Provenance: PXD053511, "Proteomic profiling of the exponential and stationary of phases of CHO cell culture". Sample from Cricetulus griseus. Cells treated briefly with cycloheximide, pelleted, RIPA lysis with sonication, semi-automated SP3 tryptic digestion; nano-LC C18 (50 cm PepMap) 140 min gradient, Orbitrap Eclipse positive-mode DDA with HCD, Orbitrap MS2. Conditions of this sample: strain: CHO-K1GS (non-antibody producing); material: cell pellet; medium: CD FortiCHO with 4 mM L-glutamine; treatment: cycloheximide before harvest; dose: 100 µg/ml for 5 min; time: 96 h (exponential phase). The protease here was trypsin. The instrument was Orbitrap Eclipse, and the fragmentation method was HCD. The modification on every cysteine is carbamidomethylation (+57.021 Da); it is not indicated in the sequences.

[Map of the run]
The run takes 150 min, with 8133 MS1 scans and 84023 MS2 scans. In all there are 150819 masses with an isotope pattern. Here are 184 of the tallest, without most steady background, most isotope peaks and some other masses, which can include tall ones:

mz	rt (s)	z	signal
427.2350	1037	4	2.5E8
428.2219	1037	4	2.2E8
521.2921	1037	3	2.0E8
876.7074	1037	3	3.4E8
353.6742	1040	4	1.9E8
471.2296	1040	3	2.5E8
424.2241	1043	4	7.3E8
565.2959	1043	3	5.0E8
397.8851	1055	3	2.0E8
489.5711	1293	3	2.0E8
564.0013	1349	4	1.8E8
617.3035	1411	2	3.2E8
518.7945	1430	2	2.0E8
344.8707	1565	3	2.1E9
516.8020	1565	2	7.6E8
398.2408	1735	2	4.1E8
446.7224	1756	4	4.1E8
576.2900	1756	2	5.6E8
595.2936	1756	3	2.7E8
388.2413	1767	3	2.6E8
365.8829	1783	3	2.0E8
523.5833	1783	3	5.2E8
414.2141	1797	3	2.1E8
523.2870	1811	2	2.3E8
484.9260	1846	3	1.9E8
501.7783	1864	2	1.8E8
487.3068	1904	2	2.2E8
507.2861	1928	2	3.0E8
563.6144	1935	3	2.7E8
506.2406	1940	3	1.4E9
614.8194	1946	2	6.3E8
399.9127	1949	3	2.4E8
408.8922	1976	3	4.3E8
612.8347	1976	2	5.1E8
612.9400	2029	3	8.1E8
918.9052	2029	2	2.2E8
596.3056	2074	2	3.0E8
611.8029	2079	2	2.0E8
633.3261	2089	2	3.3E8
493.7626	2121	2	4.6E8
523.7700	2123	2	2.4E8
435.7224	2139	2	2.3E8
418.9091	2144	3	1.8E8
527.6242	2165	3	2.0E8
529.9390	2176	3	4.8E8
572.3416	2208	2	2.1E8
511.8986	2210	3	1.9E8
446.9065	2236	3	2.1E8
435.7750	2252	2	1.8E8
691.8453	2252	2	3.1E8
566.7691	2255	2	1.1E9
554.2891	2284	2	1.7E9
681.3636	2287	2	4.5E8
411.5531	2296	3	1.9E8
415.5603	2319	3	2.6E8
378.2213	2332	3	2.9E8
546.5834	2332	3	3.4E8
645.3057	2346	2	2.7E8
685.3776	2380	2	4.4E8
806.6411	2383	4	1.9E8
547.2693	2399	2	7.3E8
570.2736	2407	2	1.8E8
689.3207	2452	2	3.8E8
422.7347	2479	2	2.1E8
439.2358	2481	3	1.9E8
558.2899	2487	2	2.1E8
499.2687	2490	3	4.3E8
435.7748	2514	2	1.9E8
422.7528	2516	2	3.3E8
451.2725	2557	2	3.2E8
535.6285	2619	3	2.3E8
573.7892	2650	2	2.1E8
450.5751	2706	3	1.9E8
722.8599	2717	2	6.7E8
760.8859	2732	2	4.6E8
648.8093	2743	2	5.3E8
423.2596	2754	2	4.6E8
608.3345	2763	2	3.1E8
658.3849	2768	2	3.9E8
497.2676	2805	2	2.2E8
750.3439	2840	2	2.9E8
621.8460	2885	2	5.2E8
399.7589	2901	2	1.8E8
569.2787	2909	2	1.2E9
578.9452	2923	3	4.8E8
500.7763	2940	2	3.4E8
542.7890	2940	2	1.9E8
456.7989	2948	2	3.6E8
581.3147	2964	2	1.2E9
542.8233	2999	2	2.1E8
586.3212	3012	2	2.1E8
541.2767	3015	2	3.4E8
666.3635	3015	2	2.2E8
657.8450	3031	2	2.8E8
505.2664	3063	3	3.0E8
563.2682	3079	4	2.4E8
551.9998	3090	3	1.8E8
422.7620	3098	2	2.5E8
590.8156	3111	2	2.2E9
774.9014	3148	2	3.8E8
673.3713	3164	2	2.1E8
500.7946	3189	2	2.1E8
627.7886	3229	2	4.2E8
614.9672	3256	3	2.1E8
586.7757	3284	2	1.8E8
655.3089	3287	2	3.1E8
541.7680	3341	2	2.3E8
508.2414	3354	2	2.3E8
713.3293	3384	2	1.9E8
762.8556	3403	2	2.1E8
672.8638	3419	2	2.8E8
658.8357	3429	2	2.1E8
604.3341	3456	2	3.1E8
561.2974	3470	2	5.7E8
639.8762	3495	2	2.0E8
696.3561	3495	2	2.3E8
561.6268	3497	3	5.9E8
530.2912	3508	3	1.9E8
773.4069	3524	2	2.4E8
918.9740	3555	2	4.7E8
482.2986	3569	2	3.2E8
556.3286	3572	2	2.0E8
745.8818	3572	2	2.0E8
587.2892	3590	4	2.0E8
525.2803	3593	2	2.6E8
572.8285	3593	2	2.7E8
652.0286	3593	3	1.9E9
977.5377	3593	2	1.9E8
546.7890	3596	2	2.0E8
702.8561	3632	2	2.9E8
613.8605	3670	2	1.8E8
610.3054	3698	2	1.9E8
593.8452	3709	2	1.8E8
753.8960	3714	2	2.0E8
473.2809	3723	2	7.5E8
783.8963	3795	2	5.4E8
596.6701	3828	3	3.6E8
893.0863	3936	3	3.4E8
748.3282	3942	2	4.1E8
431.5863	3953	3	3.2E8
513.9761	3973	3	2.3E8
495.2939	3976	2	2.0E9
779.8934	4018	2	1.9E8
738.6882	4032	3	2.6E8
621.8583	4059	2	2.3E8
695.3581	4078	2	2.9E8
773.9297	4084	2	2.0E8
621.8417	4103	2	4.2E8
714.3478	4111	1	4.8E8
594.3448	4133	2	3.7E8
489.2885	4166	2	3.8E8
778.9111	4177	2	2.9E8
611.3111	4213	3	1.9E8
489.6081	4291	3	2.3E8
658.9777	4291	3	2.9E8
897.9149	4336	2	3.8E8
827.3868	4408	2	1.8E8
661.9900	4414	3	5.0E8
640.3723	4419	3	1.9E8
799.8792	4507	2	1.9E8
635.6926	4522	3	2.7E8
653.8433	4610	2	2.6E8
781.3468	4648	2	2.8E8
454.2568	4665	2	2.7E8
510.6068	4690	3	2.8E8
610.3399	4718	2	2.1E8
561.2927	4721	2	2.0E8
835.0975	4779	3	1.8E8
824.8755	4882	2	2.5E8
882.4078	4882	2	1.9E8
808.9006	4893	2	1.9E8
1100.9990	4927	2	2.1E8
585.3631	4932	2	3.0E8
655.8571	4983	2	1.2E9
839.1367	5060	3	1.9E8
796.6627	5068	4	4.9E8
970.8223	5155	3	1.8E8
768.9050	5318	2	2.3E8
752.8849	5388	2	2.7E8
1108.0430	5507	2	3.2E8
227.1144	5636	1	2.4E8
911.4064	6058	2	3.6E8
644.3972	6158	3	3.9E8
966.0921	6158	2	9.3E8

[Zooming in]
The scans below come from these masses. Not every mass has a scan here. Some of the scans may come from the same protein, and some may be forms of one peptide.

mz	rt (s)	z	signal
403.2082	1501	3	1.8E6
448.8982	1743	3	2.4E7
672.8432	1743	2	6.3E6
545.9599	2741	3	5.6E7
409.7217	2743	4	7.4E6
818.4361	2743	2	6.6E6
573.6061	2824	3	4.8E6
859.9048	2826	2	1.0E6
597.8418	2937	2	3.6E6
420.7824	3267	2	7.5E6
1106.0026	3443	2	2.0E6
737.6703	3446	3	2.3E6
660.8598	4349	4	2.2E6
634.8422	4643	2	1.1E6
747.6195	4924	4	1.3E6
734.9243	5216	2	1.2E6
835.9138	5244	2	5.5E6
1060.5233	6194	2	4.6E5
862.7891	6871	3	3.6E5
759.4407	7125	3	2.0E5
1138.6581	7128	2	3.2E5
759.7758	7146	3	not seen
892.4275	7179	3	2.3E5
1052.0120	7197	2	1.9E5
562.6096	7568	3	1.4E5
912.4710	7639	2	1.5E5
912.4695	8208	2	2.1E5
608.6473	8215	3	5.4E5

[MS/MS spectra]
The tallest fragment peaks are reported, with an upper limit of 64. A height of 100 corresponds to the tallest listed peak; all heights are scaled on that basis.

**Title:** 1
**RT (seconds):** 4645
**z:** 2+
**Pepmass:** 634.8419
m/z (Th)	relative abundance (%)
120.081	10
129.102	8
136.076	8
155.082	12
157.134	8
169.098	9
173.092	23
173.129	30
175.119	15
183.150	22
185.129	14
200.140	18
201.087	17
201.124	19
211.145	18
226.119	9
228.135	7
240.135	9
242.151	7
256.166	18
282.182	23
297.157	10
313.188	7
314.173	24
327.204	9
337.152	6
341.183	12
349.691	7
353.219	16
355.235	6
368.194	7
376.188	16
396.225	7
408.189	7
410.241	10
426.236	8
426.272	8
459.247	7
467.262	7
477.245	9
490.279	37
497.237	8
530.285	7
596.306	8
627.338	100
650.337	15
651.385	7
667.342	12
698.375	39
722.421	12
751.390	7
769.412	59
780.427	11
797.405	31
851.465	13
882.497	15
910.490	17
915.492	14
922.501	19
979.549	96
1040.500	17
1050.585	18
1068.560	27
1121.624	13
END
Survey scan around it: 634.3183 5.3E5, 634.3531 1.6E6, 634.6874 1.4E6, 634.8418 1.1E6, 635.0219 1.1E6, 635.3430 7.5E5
Peptide: SLSALFSSELSK, highly likely
Source protein: Reticulon (Rtn4, A0A8C2M971)
Peak identities:
mz,ion
797.405,y7
173.129,a2
1068.560,y10
201.124,b2
910.490,y8
650.337,y6
341.183,b4-H2O
120.081,immonium F
129.102,y1-H2O
459.247,y4-NH3

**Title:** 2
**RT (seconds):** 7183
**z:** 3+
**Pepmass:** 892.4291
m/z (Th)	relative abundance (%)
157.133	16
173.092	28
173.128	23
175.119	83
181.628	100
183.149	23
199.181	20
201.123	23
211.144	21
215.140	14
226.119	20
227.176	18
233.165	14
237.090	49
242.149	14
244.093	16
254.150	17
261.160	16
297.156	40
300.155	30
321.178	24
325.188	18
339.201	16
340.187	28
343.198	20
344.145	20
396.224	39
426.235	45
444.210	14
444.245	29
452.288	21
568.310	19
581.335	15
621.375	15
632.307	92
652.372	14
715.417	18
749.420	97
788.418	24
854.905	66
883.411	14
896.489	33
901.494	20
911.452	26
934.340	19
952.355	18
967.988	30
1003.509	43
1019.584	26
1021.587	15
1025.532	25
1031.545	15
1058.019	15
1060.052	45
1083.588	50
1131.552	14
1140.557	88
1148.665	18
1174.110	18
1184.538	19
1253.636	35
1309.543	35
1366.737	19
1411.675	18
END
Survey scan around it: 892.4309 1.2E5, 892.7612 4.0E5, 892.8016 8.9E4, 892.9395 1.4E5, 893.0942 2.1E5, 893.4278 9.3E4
Peptide: ESETFSDSSPIEIIDEFPAFISSK, highly likely
Source protein: Reticulon (Rtn4, A0A8C2M971)
Peak identities:
mz,ion
749.420,y7
1140.557,y10
1253.636,y11
1309.543,b12
896.489,y8
340.187,int. PIE
1025.532,y9
321.178,y3
1366.737,y12
952.355,b9-H2O
581.335,y5
652.372,y6

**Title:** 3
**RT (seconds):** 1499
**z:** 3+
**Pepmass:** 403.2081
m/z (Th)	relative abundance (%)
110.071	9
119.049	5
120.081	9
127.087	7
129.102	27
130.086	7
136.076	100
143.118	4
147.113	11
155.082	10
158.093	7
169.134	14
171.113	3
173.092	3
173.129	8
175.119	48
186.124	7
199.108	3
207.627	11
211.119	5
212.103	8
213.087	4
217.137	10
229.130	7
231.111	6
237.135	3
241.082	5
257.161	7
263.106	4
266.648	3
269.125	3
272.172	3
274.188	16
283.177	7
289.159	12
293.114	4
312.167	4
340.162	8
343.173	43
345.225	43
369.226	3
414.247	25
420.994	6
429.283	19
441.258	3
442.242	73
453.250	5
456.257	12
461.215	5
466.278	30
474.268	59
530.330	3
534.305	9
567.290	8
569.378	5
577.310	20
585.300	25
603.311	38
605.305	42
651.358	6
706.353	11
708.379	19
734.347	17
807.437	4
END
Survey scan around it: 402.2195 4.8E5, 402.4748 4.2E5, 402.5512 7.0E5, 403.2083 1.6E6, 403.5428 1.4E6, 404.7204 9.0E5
Peptide: ARDVYEEAVR, almost certain
Source protein: Pre-mRNA-splicing factor SYF1 (Xab2, G3HWW6)
Peak identities:
mz,ion
136.076,immonium Y
442.242,b4
474.268,y4
175.119,y1
345.225,y3
343.173,b3
605.305,b5
603.311,y5
414.247,a4
585.300,y5-H2O
577.310,a5
734.347,b6
274.188,y2
456.257,y4-H2O
706.353,a6
257.161,y2-NH3
158.093,y1-NH3
211.119,b2-NH3
143.118,int. AV-CO
293.114,int. YE
171.113,int. AV

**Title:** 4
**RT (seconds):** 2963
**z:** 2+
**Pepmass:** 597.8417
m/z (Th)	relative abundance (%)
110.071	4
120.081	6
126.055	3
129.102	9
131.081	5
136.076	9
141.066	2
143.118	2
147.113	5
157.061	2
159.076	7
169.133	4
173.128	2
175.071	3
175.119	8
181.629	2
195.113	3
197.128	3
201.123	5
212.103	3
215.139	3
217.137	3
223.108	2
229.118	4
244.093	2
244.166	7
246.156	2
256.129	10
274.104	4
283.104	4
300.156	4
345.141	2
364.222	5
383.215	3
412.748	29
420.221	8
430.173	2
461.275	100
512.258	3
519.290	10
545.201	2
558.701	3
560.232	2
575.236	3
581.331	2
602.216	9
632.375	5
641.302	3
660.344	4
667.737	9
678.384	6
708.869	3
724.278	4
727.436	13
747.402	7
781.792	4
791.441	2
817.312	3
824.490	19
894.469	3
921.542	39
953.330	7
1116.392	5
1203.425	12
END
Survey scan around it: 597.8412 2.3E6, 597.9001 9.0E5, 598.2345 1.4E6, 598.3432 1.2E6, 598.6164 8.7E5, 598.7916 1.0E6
Peptide: SSVPPPSVSLPK, almost certain
Source protein: Nucleolar and coiled-body phosphoprotein 1-like isoform 1 (H671_3g10210, A0A061I786)
Peak identities:
mz,ion
461.275,y9++
921.542,y9
412.748,y8++
824.490,y8
727.436,y7
256.129,b3-H2O
129.102,y1-H2O
244.166,y2
364.222,y7++
201.123,int. SL
147.113,y1
169.133,int. VP-CO
175.071,b2
195.113,int. PP
197.128,int. VP
173.128,int. SL-CO
581.331,int. PPSVSL
157.061,b2-H2O

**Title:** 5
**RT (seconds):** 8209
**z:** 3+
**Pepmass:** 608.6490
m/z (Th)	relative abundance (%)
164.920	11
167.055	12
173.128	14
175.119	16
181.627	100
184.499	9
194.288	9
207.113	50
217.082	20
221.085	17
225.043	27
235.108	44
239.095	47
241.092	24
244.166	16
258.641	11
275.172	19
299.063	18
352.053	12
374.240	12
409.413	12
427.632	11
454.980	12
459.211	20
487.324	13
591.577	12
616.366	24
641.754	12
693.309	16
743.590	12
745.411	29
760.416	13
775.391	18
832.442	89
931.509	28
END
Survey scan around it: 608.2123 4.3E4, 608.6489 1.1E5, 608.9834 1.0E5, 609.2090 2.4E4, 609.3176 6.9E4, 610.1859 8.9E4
Peptide: AYLESEVTVSEELVQK, almost certain
Source protein: Reticulon (Rtn4, A0A8C2M971)
Peak identities:
mz,ion
832.442,y7
207.113,a2
235.108,b2
745.411,y6
931.509,y8
616.366,y5
217.082,int. ES
459.211,int. LESE
275.172,y2
244.166,y4++
693.309,b6
487.324,y4
374.240,y3

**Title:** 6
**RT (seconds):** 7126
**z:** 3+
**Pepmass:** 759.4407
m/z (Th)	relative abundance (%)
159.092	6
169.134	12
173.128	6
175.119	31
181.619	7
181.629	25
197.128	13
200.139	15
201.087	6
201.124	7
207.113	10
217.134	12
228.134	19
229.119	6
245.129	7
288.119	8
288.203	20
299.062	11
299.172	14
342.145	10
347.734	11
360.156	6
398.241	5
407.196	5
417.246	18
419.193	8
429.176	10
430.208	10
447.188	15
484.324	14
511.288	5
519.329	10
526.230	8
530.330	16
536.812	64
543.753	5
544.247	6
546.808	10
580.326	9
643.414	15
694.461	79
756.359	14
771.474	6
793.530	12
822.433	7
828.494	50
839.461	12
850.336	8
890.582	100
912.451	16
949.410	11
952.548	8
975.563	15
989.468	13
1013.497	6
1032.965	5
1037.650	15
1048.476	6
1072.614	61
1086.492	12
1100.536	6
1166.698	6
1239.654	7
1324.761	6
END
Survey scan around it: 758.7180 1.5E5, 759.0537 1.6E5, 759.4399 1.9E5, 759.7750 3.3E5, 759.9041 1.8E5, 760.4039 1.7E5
Peptide: NLAVEQLALSAEFPVPLPVLR, almost certain
Source protein: Large ribosomal subunit protein mL44 (Mrpl44, A0A9J7FBV4)
Peak identities:
mz,ion
890.582,y8
694.461,y6
175.119,y1
288.203,y2
228.134,b2
1037.650,y9
200.139,a2
484.324,y4
299.172,b3
197.128,int. PV
839.461,b8
169.134,int. PV-CO
217.134,int. FP-CO
793.530,y7
347.734,y6++
519.329,y9++
288.119,int. SAE
952.548,b9
822.433,b8-NH3
245.129,int. FP
201.124,int. LS
1239.654,b12
1324.761,y12
1166.698,y10
201.087,int. AE
229.119,int. VE
173.128,int. LS-CO
398.241,b4

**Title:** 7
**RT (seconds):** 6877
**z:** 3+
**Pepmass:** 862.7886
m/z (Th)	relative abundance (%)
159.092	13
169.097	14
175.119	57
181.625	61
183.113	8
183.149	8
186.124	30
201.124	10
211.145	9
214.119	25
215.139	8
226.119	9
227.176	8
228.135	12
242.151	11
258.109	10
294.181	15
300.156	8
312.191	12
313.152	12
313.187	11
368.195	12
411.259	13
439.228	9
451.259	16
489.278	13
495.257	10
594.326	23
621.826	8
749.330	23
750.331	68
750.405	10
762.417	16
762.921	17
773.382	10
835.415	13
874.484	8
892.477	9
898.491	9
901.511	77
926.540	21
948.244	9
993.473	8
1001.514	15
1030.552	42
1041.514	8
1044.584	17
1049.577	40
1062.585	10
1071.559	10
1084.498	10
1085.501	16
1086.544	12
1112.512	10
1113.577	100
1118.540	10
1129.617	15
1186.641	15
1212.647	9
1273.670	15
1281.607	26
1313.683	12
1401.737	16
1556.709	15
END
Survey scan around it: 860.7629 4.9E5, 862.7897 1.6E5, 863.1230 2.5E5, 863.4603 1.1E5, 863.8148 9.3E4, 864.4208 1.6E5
Peptide: NVVSEIMLEAVGASGVEPTTLSNIR, almost certain
Source protein: Very large A-kinase anchor protein isoform X2 (Crybg3, A0A9J7FU47)
Peak identities:
mz,ion
901.511,y8
175.119,y1
1030.552,y9
186.124,a2
214.119,b2
451.259,y8++
1401.737,y14
1129.617,y10
1186.641,y11
1273.670,y12
489.278,y4
1313.683,b13
1086.544,b10
228.135,int. AVG
313.187,b3
773.382,b7
898.491,y18-H2O++
300.156,int. EAV

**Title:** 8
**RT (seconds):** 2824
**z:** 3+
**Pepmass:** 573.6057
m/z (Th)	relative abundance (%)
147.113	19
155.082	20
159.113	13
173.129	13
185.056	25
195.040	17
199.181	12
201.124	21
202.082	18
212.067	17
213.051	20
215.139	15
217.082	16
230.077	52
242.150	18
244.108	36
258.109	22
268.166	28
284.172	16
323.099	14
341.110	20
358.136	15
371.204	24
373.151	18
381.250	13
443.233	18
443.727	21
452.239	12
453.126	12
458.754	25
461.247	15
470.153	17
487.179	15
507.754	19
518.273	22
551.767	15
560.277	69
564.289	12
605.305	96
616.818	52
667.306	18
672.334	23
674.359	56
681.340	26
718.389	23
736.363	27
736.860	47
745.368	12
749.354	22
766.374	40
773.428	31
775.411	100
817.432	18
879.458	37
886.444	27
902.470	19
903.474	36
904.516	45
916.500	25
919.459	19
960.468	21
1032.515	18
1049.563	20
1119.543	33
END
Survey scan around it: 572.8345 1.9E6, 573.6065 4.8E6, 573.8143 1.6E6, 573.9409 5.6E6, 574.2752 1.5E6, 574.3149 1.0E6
Peptide: DNQELSEQGLSFSHK, almost certain
Source protein: Large ribosomal subunit protein mL44 (Mrpl44, A0A9J7FBV4)
Peak identities:
mz,ion
775.411,y7
605.305,y5
560.277,y10++
616.818,y11++
230.077,b2
736.860,y13-NH3++
903.474,y8
1119.543,y10
886.444,y8-NH3
736.363,y13-H2O++
681.340,y12++
371.204,y3
718.389,y6
672.334,y12-H2O++
258.109,int. QE
518.273,y4
201.124,int. LS
443.727,y8-NH3++
213.051,b2-NH3
341.110,b3-NH3
147.113,y1
507.754,y9-H2O++
1032.515,y9
443.233,y8-H2O++
202.082,a2
212.067,b2-H2O
470.153,b4-NH3
217.082,int. SE
284.172,y2
358.136,b3
487.179,b4
551.767,y10-NH3++
173.129,int. LS-CO
745.368,y13++
452.239,y8++

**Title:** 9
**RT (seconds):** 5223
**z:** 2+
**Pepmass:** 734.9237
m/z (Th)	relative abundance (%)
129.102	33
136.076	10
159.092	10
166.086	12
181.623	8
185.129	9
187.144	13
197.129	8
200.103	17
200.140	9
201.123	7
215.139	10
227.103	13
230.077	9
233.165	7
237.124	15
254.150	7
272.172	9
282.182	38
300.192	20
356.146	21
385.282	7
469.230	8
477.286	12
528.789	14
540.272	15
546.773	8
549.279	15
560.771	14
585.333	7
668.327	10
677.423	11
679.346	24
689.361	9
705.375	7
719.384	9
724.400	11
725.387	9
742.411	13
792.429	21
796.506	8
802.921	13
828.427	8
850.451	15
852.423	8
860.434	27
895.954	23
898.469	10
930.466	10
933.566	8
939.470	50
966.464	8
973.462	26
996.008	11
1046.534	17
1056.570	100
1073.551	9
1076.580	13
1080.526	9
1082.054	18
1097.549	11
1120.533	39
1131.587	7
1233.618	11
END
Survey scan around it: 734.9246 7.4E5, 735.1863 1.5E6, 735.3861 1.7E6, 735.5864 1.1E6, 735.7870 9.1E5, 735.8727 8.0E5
Peptide: VSLLPSSISALEPR, highly likely
Source protein: Reticulon (Rtn4, A0A8C2M971)
Peak identities:
mz,ion
1056.570,y10
282.182,b3-H2O
300.192,b3
528.789,y10++
272.172,y2
585.333,y5

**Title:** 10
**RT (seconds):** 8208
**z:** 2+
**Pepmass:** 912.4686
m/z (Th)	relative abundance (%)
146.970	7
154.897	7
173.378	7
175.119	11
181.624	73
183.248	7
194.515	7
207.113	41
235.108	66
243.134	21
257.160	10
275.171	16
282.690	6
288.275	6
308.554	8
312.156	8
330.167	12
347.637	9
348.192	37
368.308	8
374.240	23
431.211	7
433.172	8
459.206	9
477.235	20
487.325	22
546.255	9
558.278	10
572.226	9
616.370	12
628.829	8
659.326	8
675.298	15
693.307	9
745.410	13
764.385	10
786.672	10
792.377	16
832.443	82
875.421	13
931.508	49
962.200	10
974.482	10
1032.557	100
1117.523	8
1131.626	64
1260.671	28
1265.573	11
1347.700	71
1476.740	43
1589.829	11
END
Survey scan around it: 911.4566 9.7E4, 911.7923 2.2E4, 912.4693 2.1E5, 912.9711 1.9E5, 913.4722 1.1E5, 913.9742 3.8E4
Same neutral mass as scan 5, in a different charge state and at about the same time. Recurring here: that scan's b6, y2, y3, y4, y5, y6, y7 and y8.
Peptide: AYLESEVTVSEELVQK, almost certain
Source protein: Reticulon (Rtn4, A0A8C2M971)
Peak identities:
mz,ion
1032.557,y9
832.443,y7
1347.700,y12
235.108,b2
1131.626,y10
931.508,y8
1476.740,y13
207.113,a2
348.192,b3
1260.671,y11
374.240,y3
487.325,y4
243.134,int. LE
477.235,b4
792.377,b7
275.171,y2
675.298,b6-H2O
745.410,y6
875.421,b8-H2O
616.370,y5
330.167,int. LES
1589.829,y14
257.160,y2-H2O
974.482,b9-H2O
764.385,a7
693.307,b6
546.255,b5-H2O
459.206,int. LESE
312.156,int. LES-H2O

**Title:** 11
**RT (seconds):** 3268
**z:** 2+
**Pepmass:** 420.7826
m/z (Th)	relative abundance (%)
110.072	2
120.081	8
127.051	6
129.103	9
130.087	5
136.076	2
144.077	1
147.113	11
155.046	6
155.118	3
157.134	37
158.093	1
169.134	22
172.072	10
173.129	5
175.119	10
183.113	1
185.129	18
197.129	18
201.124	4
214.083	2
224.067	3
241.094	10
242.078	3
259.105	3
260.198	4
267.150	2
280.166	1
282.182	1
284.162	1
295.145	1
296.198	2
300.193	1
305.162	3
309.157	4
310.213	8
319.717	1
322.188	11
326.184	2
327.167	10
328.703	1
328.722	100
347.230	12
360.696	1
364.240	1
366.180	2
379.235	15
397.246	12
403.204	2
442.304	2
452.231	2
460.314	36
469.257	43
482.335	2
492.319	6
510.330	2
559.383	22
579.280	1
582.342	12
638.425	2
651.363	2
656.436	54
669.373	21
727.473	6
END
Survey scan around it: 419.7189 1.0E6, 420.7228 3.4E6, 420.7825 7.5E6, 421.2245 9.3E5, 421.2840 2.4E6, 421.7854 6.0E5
Peptide: LAPVLSIK, almost certain
Source protein: Transaldolase (TALDO1, Q8VI73)
Peak identities:
mz,ion
328.722,y6++
656.436,y6
157.134,a2
460.314,y4
169.134,int. PV-CO
559.383,y5
185.129,b2
197.129,int. PV
347.230,y3
397.246,int. PVLS
147.113,y1
129.103,y1-H2O
310.213,int. PVL
727.473,y7
130.087,y1-NH3
173.129,int. LS-CO
260.198,y2
201.124,int. LS
442.304,y4-H2O
510.330,int. PVLSI
638.425,y6-H2O
282.182,b3
364.240,y7++
183.113,int. LS-H2O
300.193,int. VLS
319.717,y6-H2O++
Likely also present: GNSLFFR, charge 2, m/z 420.72; its peaks: b2 172.072, y1 175.119, b3 259.105, y2 322.188, y3 469.257, y4 582.342, y5 669.373

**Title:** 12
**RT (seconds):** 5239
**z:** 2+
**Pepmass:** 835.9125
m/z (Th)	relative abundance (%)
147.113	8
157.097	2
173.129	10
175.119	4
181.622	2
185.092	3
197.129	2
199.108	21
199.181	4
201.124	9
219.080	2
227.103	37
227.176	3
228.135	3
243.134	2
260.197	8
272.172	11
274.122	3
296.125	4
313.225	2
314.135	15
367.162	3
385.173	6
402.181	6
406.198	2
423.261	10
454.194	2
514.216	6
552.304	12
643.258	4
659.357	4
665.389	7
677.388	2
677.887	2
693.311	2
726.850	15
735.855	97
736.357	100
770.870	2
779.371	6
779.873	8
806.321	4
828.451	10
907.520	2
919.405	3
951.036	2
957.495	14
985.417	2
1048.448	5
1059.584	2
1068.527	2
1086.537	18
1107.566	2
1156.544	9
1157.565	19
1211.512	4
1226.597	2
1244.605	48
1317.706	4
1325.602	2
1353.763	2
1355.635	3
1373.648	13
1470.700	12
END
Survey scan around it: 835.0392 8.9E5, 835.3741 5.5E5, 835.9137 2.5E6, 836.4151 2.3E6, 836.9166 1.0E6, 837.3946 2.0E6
Peptide: LSPESAEEYIEYLK, almost certain
Source protein: Pre-mRNA-splicing factor SYF1 (Xab2, G3HWW6)
Peak identities:
mz,ion
736.357,y12++ isotope
735.855,y12++
1244.605,y10
227.103,int. PE
199.108,int. PE-CO
1157.565,y9
1086.537,y8
726.850,y12-H2O++
314.135,int. SPE
957.495,y7
1373.648,y11
1470.700,y12
552.304,y4
828.451,y6
423.261,y3
173.129,a2
201.124,b2
147.113,y1
260.197,y2
779.873,y13++ isotope
665.389,y5
514.216,int. PESAE
779.371,y13++
385.173,int. PESA
643.258,int. PESAEE
296.125,int. SPE-H2O
185.092,int. SP
1355.635,y11-H2O
406.198,int. EYI
1226.597,y10-H2O
243.134,int. IE
157.097,int. SP-CO
1068.527,y8-H2O

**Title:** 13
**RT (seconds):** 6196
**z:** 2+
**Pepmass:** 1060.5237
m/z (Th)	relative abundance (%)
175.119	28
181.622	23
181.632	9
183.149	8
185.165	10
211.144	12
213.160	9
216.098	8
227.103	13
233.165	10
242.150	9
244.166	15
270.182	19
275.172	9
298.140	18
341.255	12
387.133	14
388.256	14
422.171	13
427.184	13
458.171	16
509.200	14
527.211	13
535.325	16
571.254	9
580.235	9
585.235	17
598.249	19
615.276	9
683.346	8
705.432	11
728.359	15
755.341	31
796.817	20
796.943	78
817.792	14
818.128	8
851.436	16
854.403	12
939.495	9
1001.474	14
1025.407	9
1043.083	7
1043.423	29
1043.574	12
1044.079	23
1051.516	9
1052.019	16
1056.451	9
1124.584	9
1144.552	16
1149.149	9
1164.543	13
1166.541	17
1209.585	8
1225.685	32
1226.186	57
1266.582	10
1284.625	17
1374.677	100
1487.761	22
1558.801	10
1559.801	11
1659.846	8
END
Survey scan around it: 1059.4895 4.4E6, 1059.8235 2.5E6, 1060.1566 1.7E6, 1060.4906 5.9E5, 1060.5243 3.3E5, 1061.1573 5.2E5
Peptide: QSGSTTALPLYFVGLYCDK, almost certain
Source protein: Large ribosomal subunit protein mL44 (Mrpl44, A0A9J7FBV4)
Peak identities:
mz,ion
1374.677,y11
755.341,y6
1487.761,y12
270.182,int. VGL
585.235,y4
1052.019,precursor-NH3++
728.359,b8-H2O
1001.474,y8
1164.543,y9
422.171,y3
854.403,y7
1559.801,y13 isotope
1558.801,y13
1051.516,precursor-H2O++
615.276,b7-H2O
1659.846,y14
216.098,b2

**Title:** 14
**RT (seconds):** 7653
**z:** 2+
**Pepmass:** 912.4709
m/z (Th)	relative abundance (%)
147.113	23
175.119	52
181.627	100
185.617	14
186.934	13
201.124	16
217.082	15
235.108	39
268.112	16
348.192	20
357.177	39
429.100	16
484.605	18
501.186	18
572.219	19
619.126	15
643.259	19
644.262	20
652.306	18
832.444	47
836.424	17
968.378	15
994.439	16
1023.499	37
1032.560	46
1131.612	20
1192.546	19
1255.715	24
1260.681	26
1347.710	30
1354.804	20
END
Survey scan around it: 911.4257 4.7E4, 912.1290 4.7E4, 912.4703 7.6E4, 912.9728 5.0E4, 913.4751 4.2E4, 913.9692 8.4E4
Same precursor as scan 10, but 9 min earlier. The peaks in common include scan 10's b2, b3, y7, y9, y10, y11 and y12.
Peptide: AYLESEVTVSEELVQK, almost certain
Source protein: Reticulon (Rtn4, A0A8C2M971)
Peak identities:
mz,ion
832.444,y7
1032.560,y9
235.108,b2
1347.710,y12
1260.681,y11
147.113,y1
348.192,b3
1131.612,y10

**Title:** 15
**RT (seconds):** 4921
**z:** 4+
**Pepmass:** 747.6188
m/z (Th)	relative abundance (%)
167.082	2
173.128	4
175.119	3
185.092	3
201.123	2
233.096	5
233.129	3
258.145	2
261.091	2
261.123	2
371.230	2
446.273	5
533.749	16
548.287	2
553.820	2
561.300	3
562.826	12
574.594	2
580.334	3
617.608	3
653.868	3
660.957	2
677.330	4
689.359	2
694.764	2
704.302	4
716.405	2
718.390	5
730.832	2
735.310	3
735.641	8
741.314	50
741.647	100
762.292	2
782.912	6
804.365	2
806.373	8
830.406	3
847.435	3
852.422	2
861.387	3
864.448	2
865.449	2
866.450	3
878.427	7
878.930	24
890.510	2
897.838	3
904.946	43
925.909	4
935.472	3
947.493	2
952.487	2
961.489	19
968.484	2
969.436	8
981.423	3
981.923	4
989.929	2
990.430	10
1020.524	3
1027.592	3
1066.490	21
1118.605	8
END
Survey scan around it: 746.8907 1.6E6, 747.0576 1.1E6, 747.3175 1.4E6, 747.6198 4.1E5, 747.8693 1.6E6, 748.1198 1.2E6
Peptide: VPRPERPDLVFEEEDLPYEEEIMR, almost certain
Source protein: Pre-mRNA-splicing factor SYF1 (Xab2, G3HWW6)
Peak identities:
mz,ion
904.946,b15++
1066.490,y8
961.489,b16++
533.749,y8++
969.436,y7
806.373,y6
782.912,b13++
718.390,b12++
677.330,y5
175.119,y1
653.868,b11++
847.435,b14++
580.334,b10++
548.287,y4
952.487,b16-H2O++
Likely also present: LLIQVGHEPMPPTLGTNVLGR, charge 3, m/z 748.09; its peaks: y7 716.405, b8 890.510, y10 1027.592, b10 1118.605

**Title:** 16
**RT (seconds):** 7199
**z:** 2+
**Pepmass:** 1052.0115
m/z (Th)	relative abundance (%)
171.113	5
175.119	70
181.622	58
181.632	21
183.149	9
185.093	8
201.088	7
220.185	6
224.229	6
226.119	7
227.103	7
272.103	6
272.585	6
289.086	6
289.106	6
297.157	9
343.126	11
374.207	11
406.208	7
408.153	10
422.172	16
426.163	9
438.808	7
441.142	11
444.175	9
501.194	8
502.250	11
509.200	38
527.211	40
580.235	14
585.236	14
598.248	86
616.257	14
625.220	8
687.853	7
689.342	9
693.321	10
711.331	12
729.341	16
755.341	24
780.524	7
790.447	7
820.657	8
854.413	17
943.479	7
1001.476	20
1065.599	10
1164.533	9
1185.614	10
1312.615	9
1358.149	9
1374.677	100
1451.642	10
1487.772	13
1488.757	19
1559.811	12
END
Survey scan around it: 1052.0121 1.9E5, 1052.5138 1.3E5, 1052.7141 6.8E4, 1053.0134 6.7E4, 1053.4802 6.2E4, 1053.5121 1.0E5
Against scan 13, the neutral mass is about 17.02 Da lighter. Recurring here: that scan's y3, y4, y6, y7, y8, y9, y11 and y12.
Peptide: (-17.03)-QSGSTTALPLYFVGLYCDK, almost certain
Source protein: Large ribosomal subunit protein mL44 (Mrpl44, A0A9J7FBV4)
Peak identities:
mz,ion
1374.677,y11
598.248,b7-H2O
527.211,b6-H2O
755.341,y6
1001.476,y8
854.413,y7
422.172,y3
729.341,b8
616.257,b7
585.236,y4
1487.772,y12
711.331,b8-H2O
343.126,b4
374.207,int. PLY
426.163,b5-H2O
444.175,b5
1164.533,y9
687.853,y11++
171.113,int. GL

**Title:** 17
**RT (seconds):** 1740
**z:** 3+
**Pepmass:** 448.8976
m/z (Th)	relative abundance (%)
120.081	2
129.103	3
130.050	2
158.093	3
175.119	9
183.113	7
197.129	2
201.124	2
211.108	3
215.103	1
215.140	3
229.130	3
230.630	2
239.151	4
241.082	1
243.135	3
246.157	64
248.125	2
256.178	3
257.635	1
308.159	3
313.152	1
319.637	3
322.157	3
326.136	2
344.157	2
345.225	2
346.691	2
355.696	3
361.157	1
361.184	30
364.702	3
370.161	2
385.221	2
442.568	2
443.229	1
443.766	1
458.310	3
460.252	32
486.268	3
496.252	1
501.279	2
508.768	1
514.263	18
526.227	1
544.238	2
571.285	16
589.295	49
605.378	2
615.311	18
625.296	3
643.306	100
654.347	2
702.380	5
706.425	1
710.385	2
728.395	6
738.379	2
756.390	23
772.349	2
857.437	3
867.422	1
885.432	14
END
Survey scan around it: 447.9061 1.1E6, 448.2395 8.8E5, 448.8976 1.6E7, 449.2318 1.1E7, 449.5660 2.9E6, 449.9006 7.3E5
Peptide: VREEEIEVDAR, almost certain
Source protein: Nucleolar and coiled-body phosphoprotein 1-like isoform 1 (H671_3g10210, A0A061I786)
Peak identities:
mz,ion
643.306,b5
246.157,y2
589.295,y5
460.252,y4
361.184,y3
756.390,b6
615.311,a5
514.263,b4
571.285,y5-H2O
885.432,b7
175.119,y1
728.395,a6
702.380,y6
239.151,b2-NH3
215.140,int. EI-CO
486.268,a4
322.157,b5++
857.437,a7
229.130,y2-NH3
625.296,b5-H2O
243.135,int. EI
158.093,y1-NH3
256.178,b2
344.157,y3-NH3
385.221,b3
738.379,b6-H2O
230.630,y4++
544.238,int. REEE
120.081,b2-NH3++
867.422,b7-H2O
496.252,b4-H2O
313.152,b5-H2O++
215.103,int. VD
257.635,b4++
Likely also present: NRDHDTFLAVR, charge 3, m/z 448.57; its peaks: y3 345.225, y4 458.310, y5 605.378, y6 706.425

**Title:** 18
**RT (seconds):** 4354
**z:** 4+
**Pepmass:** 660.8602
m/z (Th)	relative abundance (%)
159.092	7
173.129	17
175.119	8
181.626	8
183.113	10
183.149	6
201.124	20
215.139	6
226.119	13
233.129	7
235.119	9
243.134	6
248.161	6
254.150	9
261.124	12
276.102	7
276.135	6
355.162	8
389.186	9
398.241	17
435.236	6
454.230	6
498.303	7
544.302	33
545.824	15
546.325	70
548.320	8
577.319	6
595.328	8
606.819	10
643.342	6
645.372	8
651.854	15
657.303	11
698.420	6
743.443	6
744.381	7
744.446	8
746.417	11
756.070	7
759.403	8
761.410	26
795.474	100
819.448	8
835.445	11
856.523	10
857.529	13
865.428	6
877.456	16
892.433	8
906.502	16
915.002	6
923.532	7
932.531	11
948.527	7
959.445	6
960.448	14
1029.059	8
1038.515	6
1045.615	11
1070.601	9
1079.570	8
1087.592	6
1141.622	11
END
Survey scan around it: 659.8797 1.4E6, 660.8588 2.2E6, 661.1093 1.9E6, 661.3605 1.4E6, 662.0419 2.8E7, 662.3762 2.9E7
Peptide: LSASPQEVGKPYLEAFQPSLHITK, highly likely
Source protein: Reticulon (Rtn4, A0A8C2M971)
Peak identities:
mz,ion
795.474,y7
761.410,y20+++
201.124,b2
398.241,y7++
173.129,a2
906.502,y8-NH3
183.113,b2-H2O
1070.601,y9
254.150,b3-H2O
1029.059,y18++
355.162,int. PQE
548.320,int. PSLHI
498.303,y4
923.532,y8
915.002,y16++
698.420,y6
248.161,y2
435.236,int. PSLH
454.230,int. PQEV
Likely also present: FSPLMTAAGLGTR, charge 2, m/z 661.35; its peaks: y1 175.119, y7 645.372, y8 746.417, y9 877.456, y11 1087.592

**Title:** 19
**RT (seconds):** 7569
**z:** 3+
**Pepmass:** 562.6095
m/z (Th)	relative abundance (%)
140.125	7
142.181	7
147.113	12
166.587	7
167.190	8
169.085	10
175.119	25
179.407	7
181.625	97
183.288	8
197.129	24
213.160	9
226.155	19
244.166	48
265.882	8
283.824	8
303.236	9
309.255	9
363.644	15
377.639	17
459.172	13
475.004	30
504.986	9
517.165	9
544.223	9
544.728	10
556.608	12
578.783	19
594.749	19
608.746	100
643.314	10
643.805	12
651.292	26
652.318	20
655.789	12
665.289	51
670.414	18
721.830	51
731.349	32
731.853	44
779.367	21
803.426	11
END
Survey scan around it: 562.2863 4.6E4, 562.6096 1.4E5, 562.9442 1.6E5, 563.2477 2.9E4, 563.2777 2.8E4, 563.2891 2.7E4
Peptide: no reliable match

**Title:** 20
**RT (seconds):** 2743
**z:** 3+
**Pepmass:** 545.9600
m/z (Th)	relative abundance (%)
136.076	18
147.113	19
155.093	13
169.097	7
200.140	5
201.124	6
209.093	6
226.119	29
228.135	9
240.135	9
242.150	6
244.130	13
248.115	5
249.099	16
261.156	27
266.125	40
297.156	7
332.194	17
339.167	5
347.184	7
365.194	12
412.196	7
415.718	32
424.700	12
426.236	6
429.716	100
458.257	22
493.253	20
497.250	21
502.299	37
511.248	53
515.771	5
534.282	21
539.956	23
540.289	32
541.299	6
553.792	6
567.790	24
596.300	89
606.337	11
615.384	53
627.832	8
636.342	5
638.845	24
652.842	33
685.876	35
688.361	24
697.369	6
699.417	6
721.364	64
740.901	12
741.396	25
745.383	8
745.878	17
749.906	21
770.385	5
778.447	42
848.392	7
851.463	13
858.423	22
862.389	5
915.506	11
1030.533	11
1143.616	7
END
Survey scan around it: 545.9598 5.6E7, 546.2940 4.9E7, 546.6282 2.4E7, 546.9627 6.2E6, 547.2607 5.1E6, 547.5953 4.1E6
Peptide: HQVQIDHYLGLANK, almost certain
Source protein: Reticulon (Rtn4, A0A8C2M971)
Peak identities:
mz,ion
429.716,b7++
596.300,b10++
721.364,b6
615.384,y6
511.248,b8++
778.447,y7
266.125,b2
502.299,y5
685.876,y12++
652.842,b11++
540.289,precursor-NH3+++
261.156,y2
741.396,y13-NH3++
688.361,b12++
567.790,b9++
539.956,precursor-H2O+++
458.257,y8++
858.423,b7
749.906,y13++
493.253,b4
147.113,y1
136.076,immonium Y
332.194,y3
249.099,b2-NH3
244.130,y2-NH3
365.194,b3
740.901,y13-H2O++
606.337,b5
915.506,y8
1030.533,y9
228.135,int. QV
745.383,b13++
627.832,y11-NH3++
1143.616,y10
347.184,b3-H2O
242.150,int. QI
636.342,y11++
515.771,y9++
248.115,b2-H2O
200.140,int. QV-CO

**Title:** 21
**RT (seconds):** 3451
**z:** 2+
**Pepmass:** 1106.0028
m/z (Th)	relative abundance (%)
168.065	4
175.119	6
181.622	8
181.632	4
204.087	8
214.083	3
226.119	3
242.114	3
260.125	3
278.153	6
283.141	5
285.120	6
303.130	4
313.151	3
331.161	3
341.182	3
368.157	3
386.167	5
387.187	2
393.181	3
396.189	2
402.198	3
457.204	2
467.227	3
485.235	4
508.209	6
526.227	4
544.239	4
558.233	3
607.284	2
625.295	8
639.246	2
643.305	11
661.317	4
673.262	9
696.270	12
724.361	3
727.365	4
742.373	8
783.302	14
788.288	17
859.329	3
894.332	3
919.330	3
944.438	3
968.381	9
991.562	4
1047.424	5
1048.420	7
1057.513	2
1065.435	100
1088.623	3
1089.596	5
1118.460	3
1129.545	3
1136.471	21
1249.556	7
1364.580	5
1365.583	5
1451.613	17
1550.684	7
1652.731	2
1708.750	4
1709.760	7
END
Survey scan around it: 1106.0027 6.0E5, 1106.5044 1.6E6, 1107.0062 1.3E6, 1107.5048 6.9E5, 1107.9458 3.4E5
Peptide: VSGSATGTVSDLAPGQSGMDDMK, almost certain
Source protein: Pre-mRNA-splicing factor SYF1 (Xab2, G3HWW6)
Peak identities:
mz,ion
1065.435,y10
1136.471,y11
1451.613,y14
783.302,y7
696.270,y6
643.305,b8-H2O
968.381,y9
742.373,b9-H2O
1249.556,y12
1048.420,y10-H2O isotope
1550.684,y15
508.209,y4
278.153,y2
1365.583,y13 isotope
1047.424,y10-H2O
1364.580,y13
283.141,int. PGQ
485.235,b6-H2O
661.317,b8
303.130,int. SGSA
1708.750,y17
331.161,b4
226.119,b3-H2O
313.151,b4-H2O
402.198,b5
260.125,int. SAT
1118.460,y11-H2O
894.332,y8-NH3
393.181,y3
558.233,int. PGQSGM
944.438,b11-H2O
242.114,int. SAT-H2O
1057.513,b12-H2O
639.246,y5
387.187,int. SDLA

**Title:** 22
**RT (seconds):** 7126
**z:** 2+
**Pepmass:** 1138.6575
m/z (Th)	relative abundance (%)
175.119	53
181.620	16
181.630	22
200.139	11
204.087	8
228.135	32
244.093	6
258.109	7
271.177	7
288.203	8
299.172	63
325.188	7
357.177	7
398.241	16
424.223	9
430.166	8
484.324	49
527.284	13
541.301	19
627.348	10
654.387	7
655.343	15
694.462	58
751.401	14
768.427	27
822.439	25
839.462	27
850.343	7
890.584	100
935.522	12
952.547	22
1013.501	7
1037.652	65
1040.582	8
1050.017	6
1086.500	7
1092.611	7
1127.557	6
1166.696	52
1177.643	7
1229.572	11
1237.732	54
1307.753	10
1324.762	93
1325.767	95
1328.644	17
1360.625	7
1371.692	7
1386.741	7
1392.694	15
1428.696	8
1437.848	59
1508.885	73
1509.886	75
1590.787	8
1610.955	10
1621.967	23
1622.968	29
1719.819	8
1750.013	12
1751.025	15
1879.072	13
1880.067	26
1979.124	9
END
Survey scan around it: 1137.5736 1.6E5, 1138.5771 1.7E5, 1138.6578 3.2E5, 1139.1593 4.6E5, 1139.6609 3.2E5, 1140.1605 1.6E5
The same neutral mass as scan 6, at another charge and at about the same time. Recurring here: that scan's y1, y2, y4, y6, y8, y9, y10 and y12.
Peptide: NLAVEQLALSAEFPVPLPVLR, almost certain
Source protein: Large ribosomal subunit protein mL44 (Mrpl44, A0A9J7FBV4)
Peak identities:
mz,ion
890.584,y8
1325.767,y12 isotope
1324.762,y12
1509.886,y14 isotope
1508.885,y14
1037.652,y9
299.172,b3
1437.848,y13
694.462,y6
1237.732,y11
175.119,y1
1166.696,y10
484.324,y4
228.135,b2
1622.968,y15 isotope
768.427,b7
839.462,b8
1880.067,y17 isotope
822.439,b8-NH3
1621.967,y15
952.547,b9
398.241,b4
655.343,b6
751.401,b7-NH3
1879.072,y17
527.284,b5
935.522,b9-NH3
200.139,a2
627.348,a6
288.203,y2
258.109,int. EQ
357.177,int. VEQ
1092.611,b11-H2O
271.177,a3

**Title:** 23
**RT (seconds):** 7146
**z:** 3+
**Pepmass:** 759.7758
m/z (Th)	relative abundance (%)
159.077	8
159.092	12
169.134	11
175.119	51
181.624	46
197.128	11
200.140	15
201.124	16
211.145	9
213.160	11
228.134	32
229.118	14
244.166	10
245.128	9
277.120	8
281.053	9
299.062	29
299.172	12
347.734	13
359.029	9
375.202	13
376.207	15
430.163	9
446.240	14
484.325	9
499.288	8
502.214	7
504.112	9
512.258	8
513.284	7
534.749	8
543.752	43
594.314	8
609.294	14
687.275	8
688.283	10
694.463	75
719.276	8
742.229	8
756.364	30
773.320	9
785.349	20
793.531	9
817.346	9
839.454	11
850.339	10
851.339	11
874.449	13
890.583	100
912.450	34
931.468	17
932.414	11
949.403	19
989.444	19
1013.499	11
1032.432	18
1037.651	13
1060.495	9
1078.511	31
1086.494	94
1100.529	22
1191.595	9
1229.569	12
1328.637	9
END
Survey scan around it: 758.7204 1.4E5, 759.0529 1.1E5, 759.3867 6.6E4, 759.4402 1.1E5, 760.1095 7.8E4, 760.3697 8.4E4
Peptide: NLAVEQLALSAEFPVPLPVLR as its M+1 isotope, highly likely
Source protein: Large ribosomal subunit protein mL44 (Mrpl44, A0A9J7FBV4)
Peak identities:
mz,ion
890.583,y8
694.463,y6
175.119,y1
228.134,b2
200.140,a2
347.734,y6++
1037.651,y9
299.172,b3
484.325,y4
793.531,y7

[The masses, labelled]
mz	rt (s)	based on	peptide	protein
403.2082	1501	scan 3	ARDVYEEAVR	Xab2
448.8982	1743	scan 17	VREEEIEVDAR	Nucleolar and coiled-body phosphoprotein 1-like isoform 1 (A0A061I786)
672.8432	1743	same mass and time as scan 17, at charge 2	VREEEIEVDAR	Nucleolar and coiled-body phosphoprotein 1-like isoform 1 (A0A061I786)
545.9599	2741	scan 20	HQVQIDHYLGLANK	Rtn4
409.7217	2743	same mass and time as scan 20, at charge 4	HQVQIDHYLGLANK	Rtn4
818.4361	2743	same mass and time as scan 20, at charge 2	HQVQIDHYLGLANK	Rtn4
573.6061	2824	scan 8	DNQELSEQGLSFSHK	Mrpl44
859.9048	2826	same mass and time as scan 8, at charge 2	DNQELSEQGLSFSHK	Mrpl44
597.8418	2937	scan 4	SSVPPPSVSLPK	Nucleolar and coiled-body phosphoprotein 1-like isoform 1 (A0A061I786)
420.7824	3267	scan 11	LAPVLSIK	TALDO1
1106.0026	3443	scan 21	VSGSATGTVSDLAPGQSGMDDMK	Xab2
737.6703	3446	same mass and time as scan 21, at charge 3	VSGSATGTVSDLAPGQSGMDDMK	Xab2
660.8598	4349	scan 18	LSASPQEVGKPYLEAFQPSLHITK	Rtn4
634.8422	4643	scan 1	SLSALFSSELSK	Rtn4
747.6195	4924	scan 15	VPRPERPDLVFEEEDLPYEEEIMR	Xab2
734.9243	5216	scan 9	VSLLPSSISALEPR	Rtn4
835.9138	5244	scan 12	LSPESAEEYIEYLK	Xab2
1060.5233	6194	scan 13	QSGSTTALPLYFVGLYCDK	Mrpl44
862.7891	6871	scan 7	NVVSEIMLEAVGASGVEPTTLSNIR	Crybg3
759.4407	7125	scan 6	NLAVEQLALSAEFPVPLPVLR	Mrpl44
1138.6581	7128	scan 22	NLAVEQLALSAEFPVPLPVLR	Mrpl44
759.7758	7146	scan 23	NLAVEQLALSAEFPVPLPVLR as its M+1 isotope	Mrpl44
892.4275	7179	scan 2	ESETFSDSSPIEIIDEFPAFISSK	Rtn4
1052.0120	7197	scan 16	(-17.03)-QSGSTTALPLYFVGLYCDK	Mrpl44
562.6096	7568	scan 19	not assigned	-
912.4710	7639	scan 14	AYLESEVTVSEELVQK	Rtn4
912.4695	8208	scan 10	AYLESEVTVSEELVQK	Rtn4
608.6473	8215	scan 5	AYLESEVTVSEELVQK	Rtn4

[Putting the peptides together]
- Scans 1, 2, 5, 9, 10, 14, 18 and 20: 6 peptides of Reticulon (Rtn4, A0A8C2M971). These scans cover residues 771-794, 837-860, 928-941, 971-982, 1055-1070 and 1138-1151 of its 1172 residues.
- Scans 3, 12, 15 and 21: 4 peptides of Pre-mRNA-splicing factor SYF1 (Xab2, G3HWW6). These scans cover residues 7-30, 175-188, 275-284 and 748-770 of its 855 residues.
- Scans 4 and 17: 2 peptides of Nucleolar and coiled-body phosphoprotein 1-like isoform 1 (H671_3g10210, A0A061I786). These scans cover residues 318-329 and 648-658 of its 719 residues.
- Scans 6, 8, 13, 16, 22 and 23: 3 peptides of Large ribosomal subunit protein mL44 (Mrpl44, A0A9J7FBV4). These scans cover residues 121-135, 172-192 and 260-278 of its 332 residues.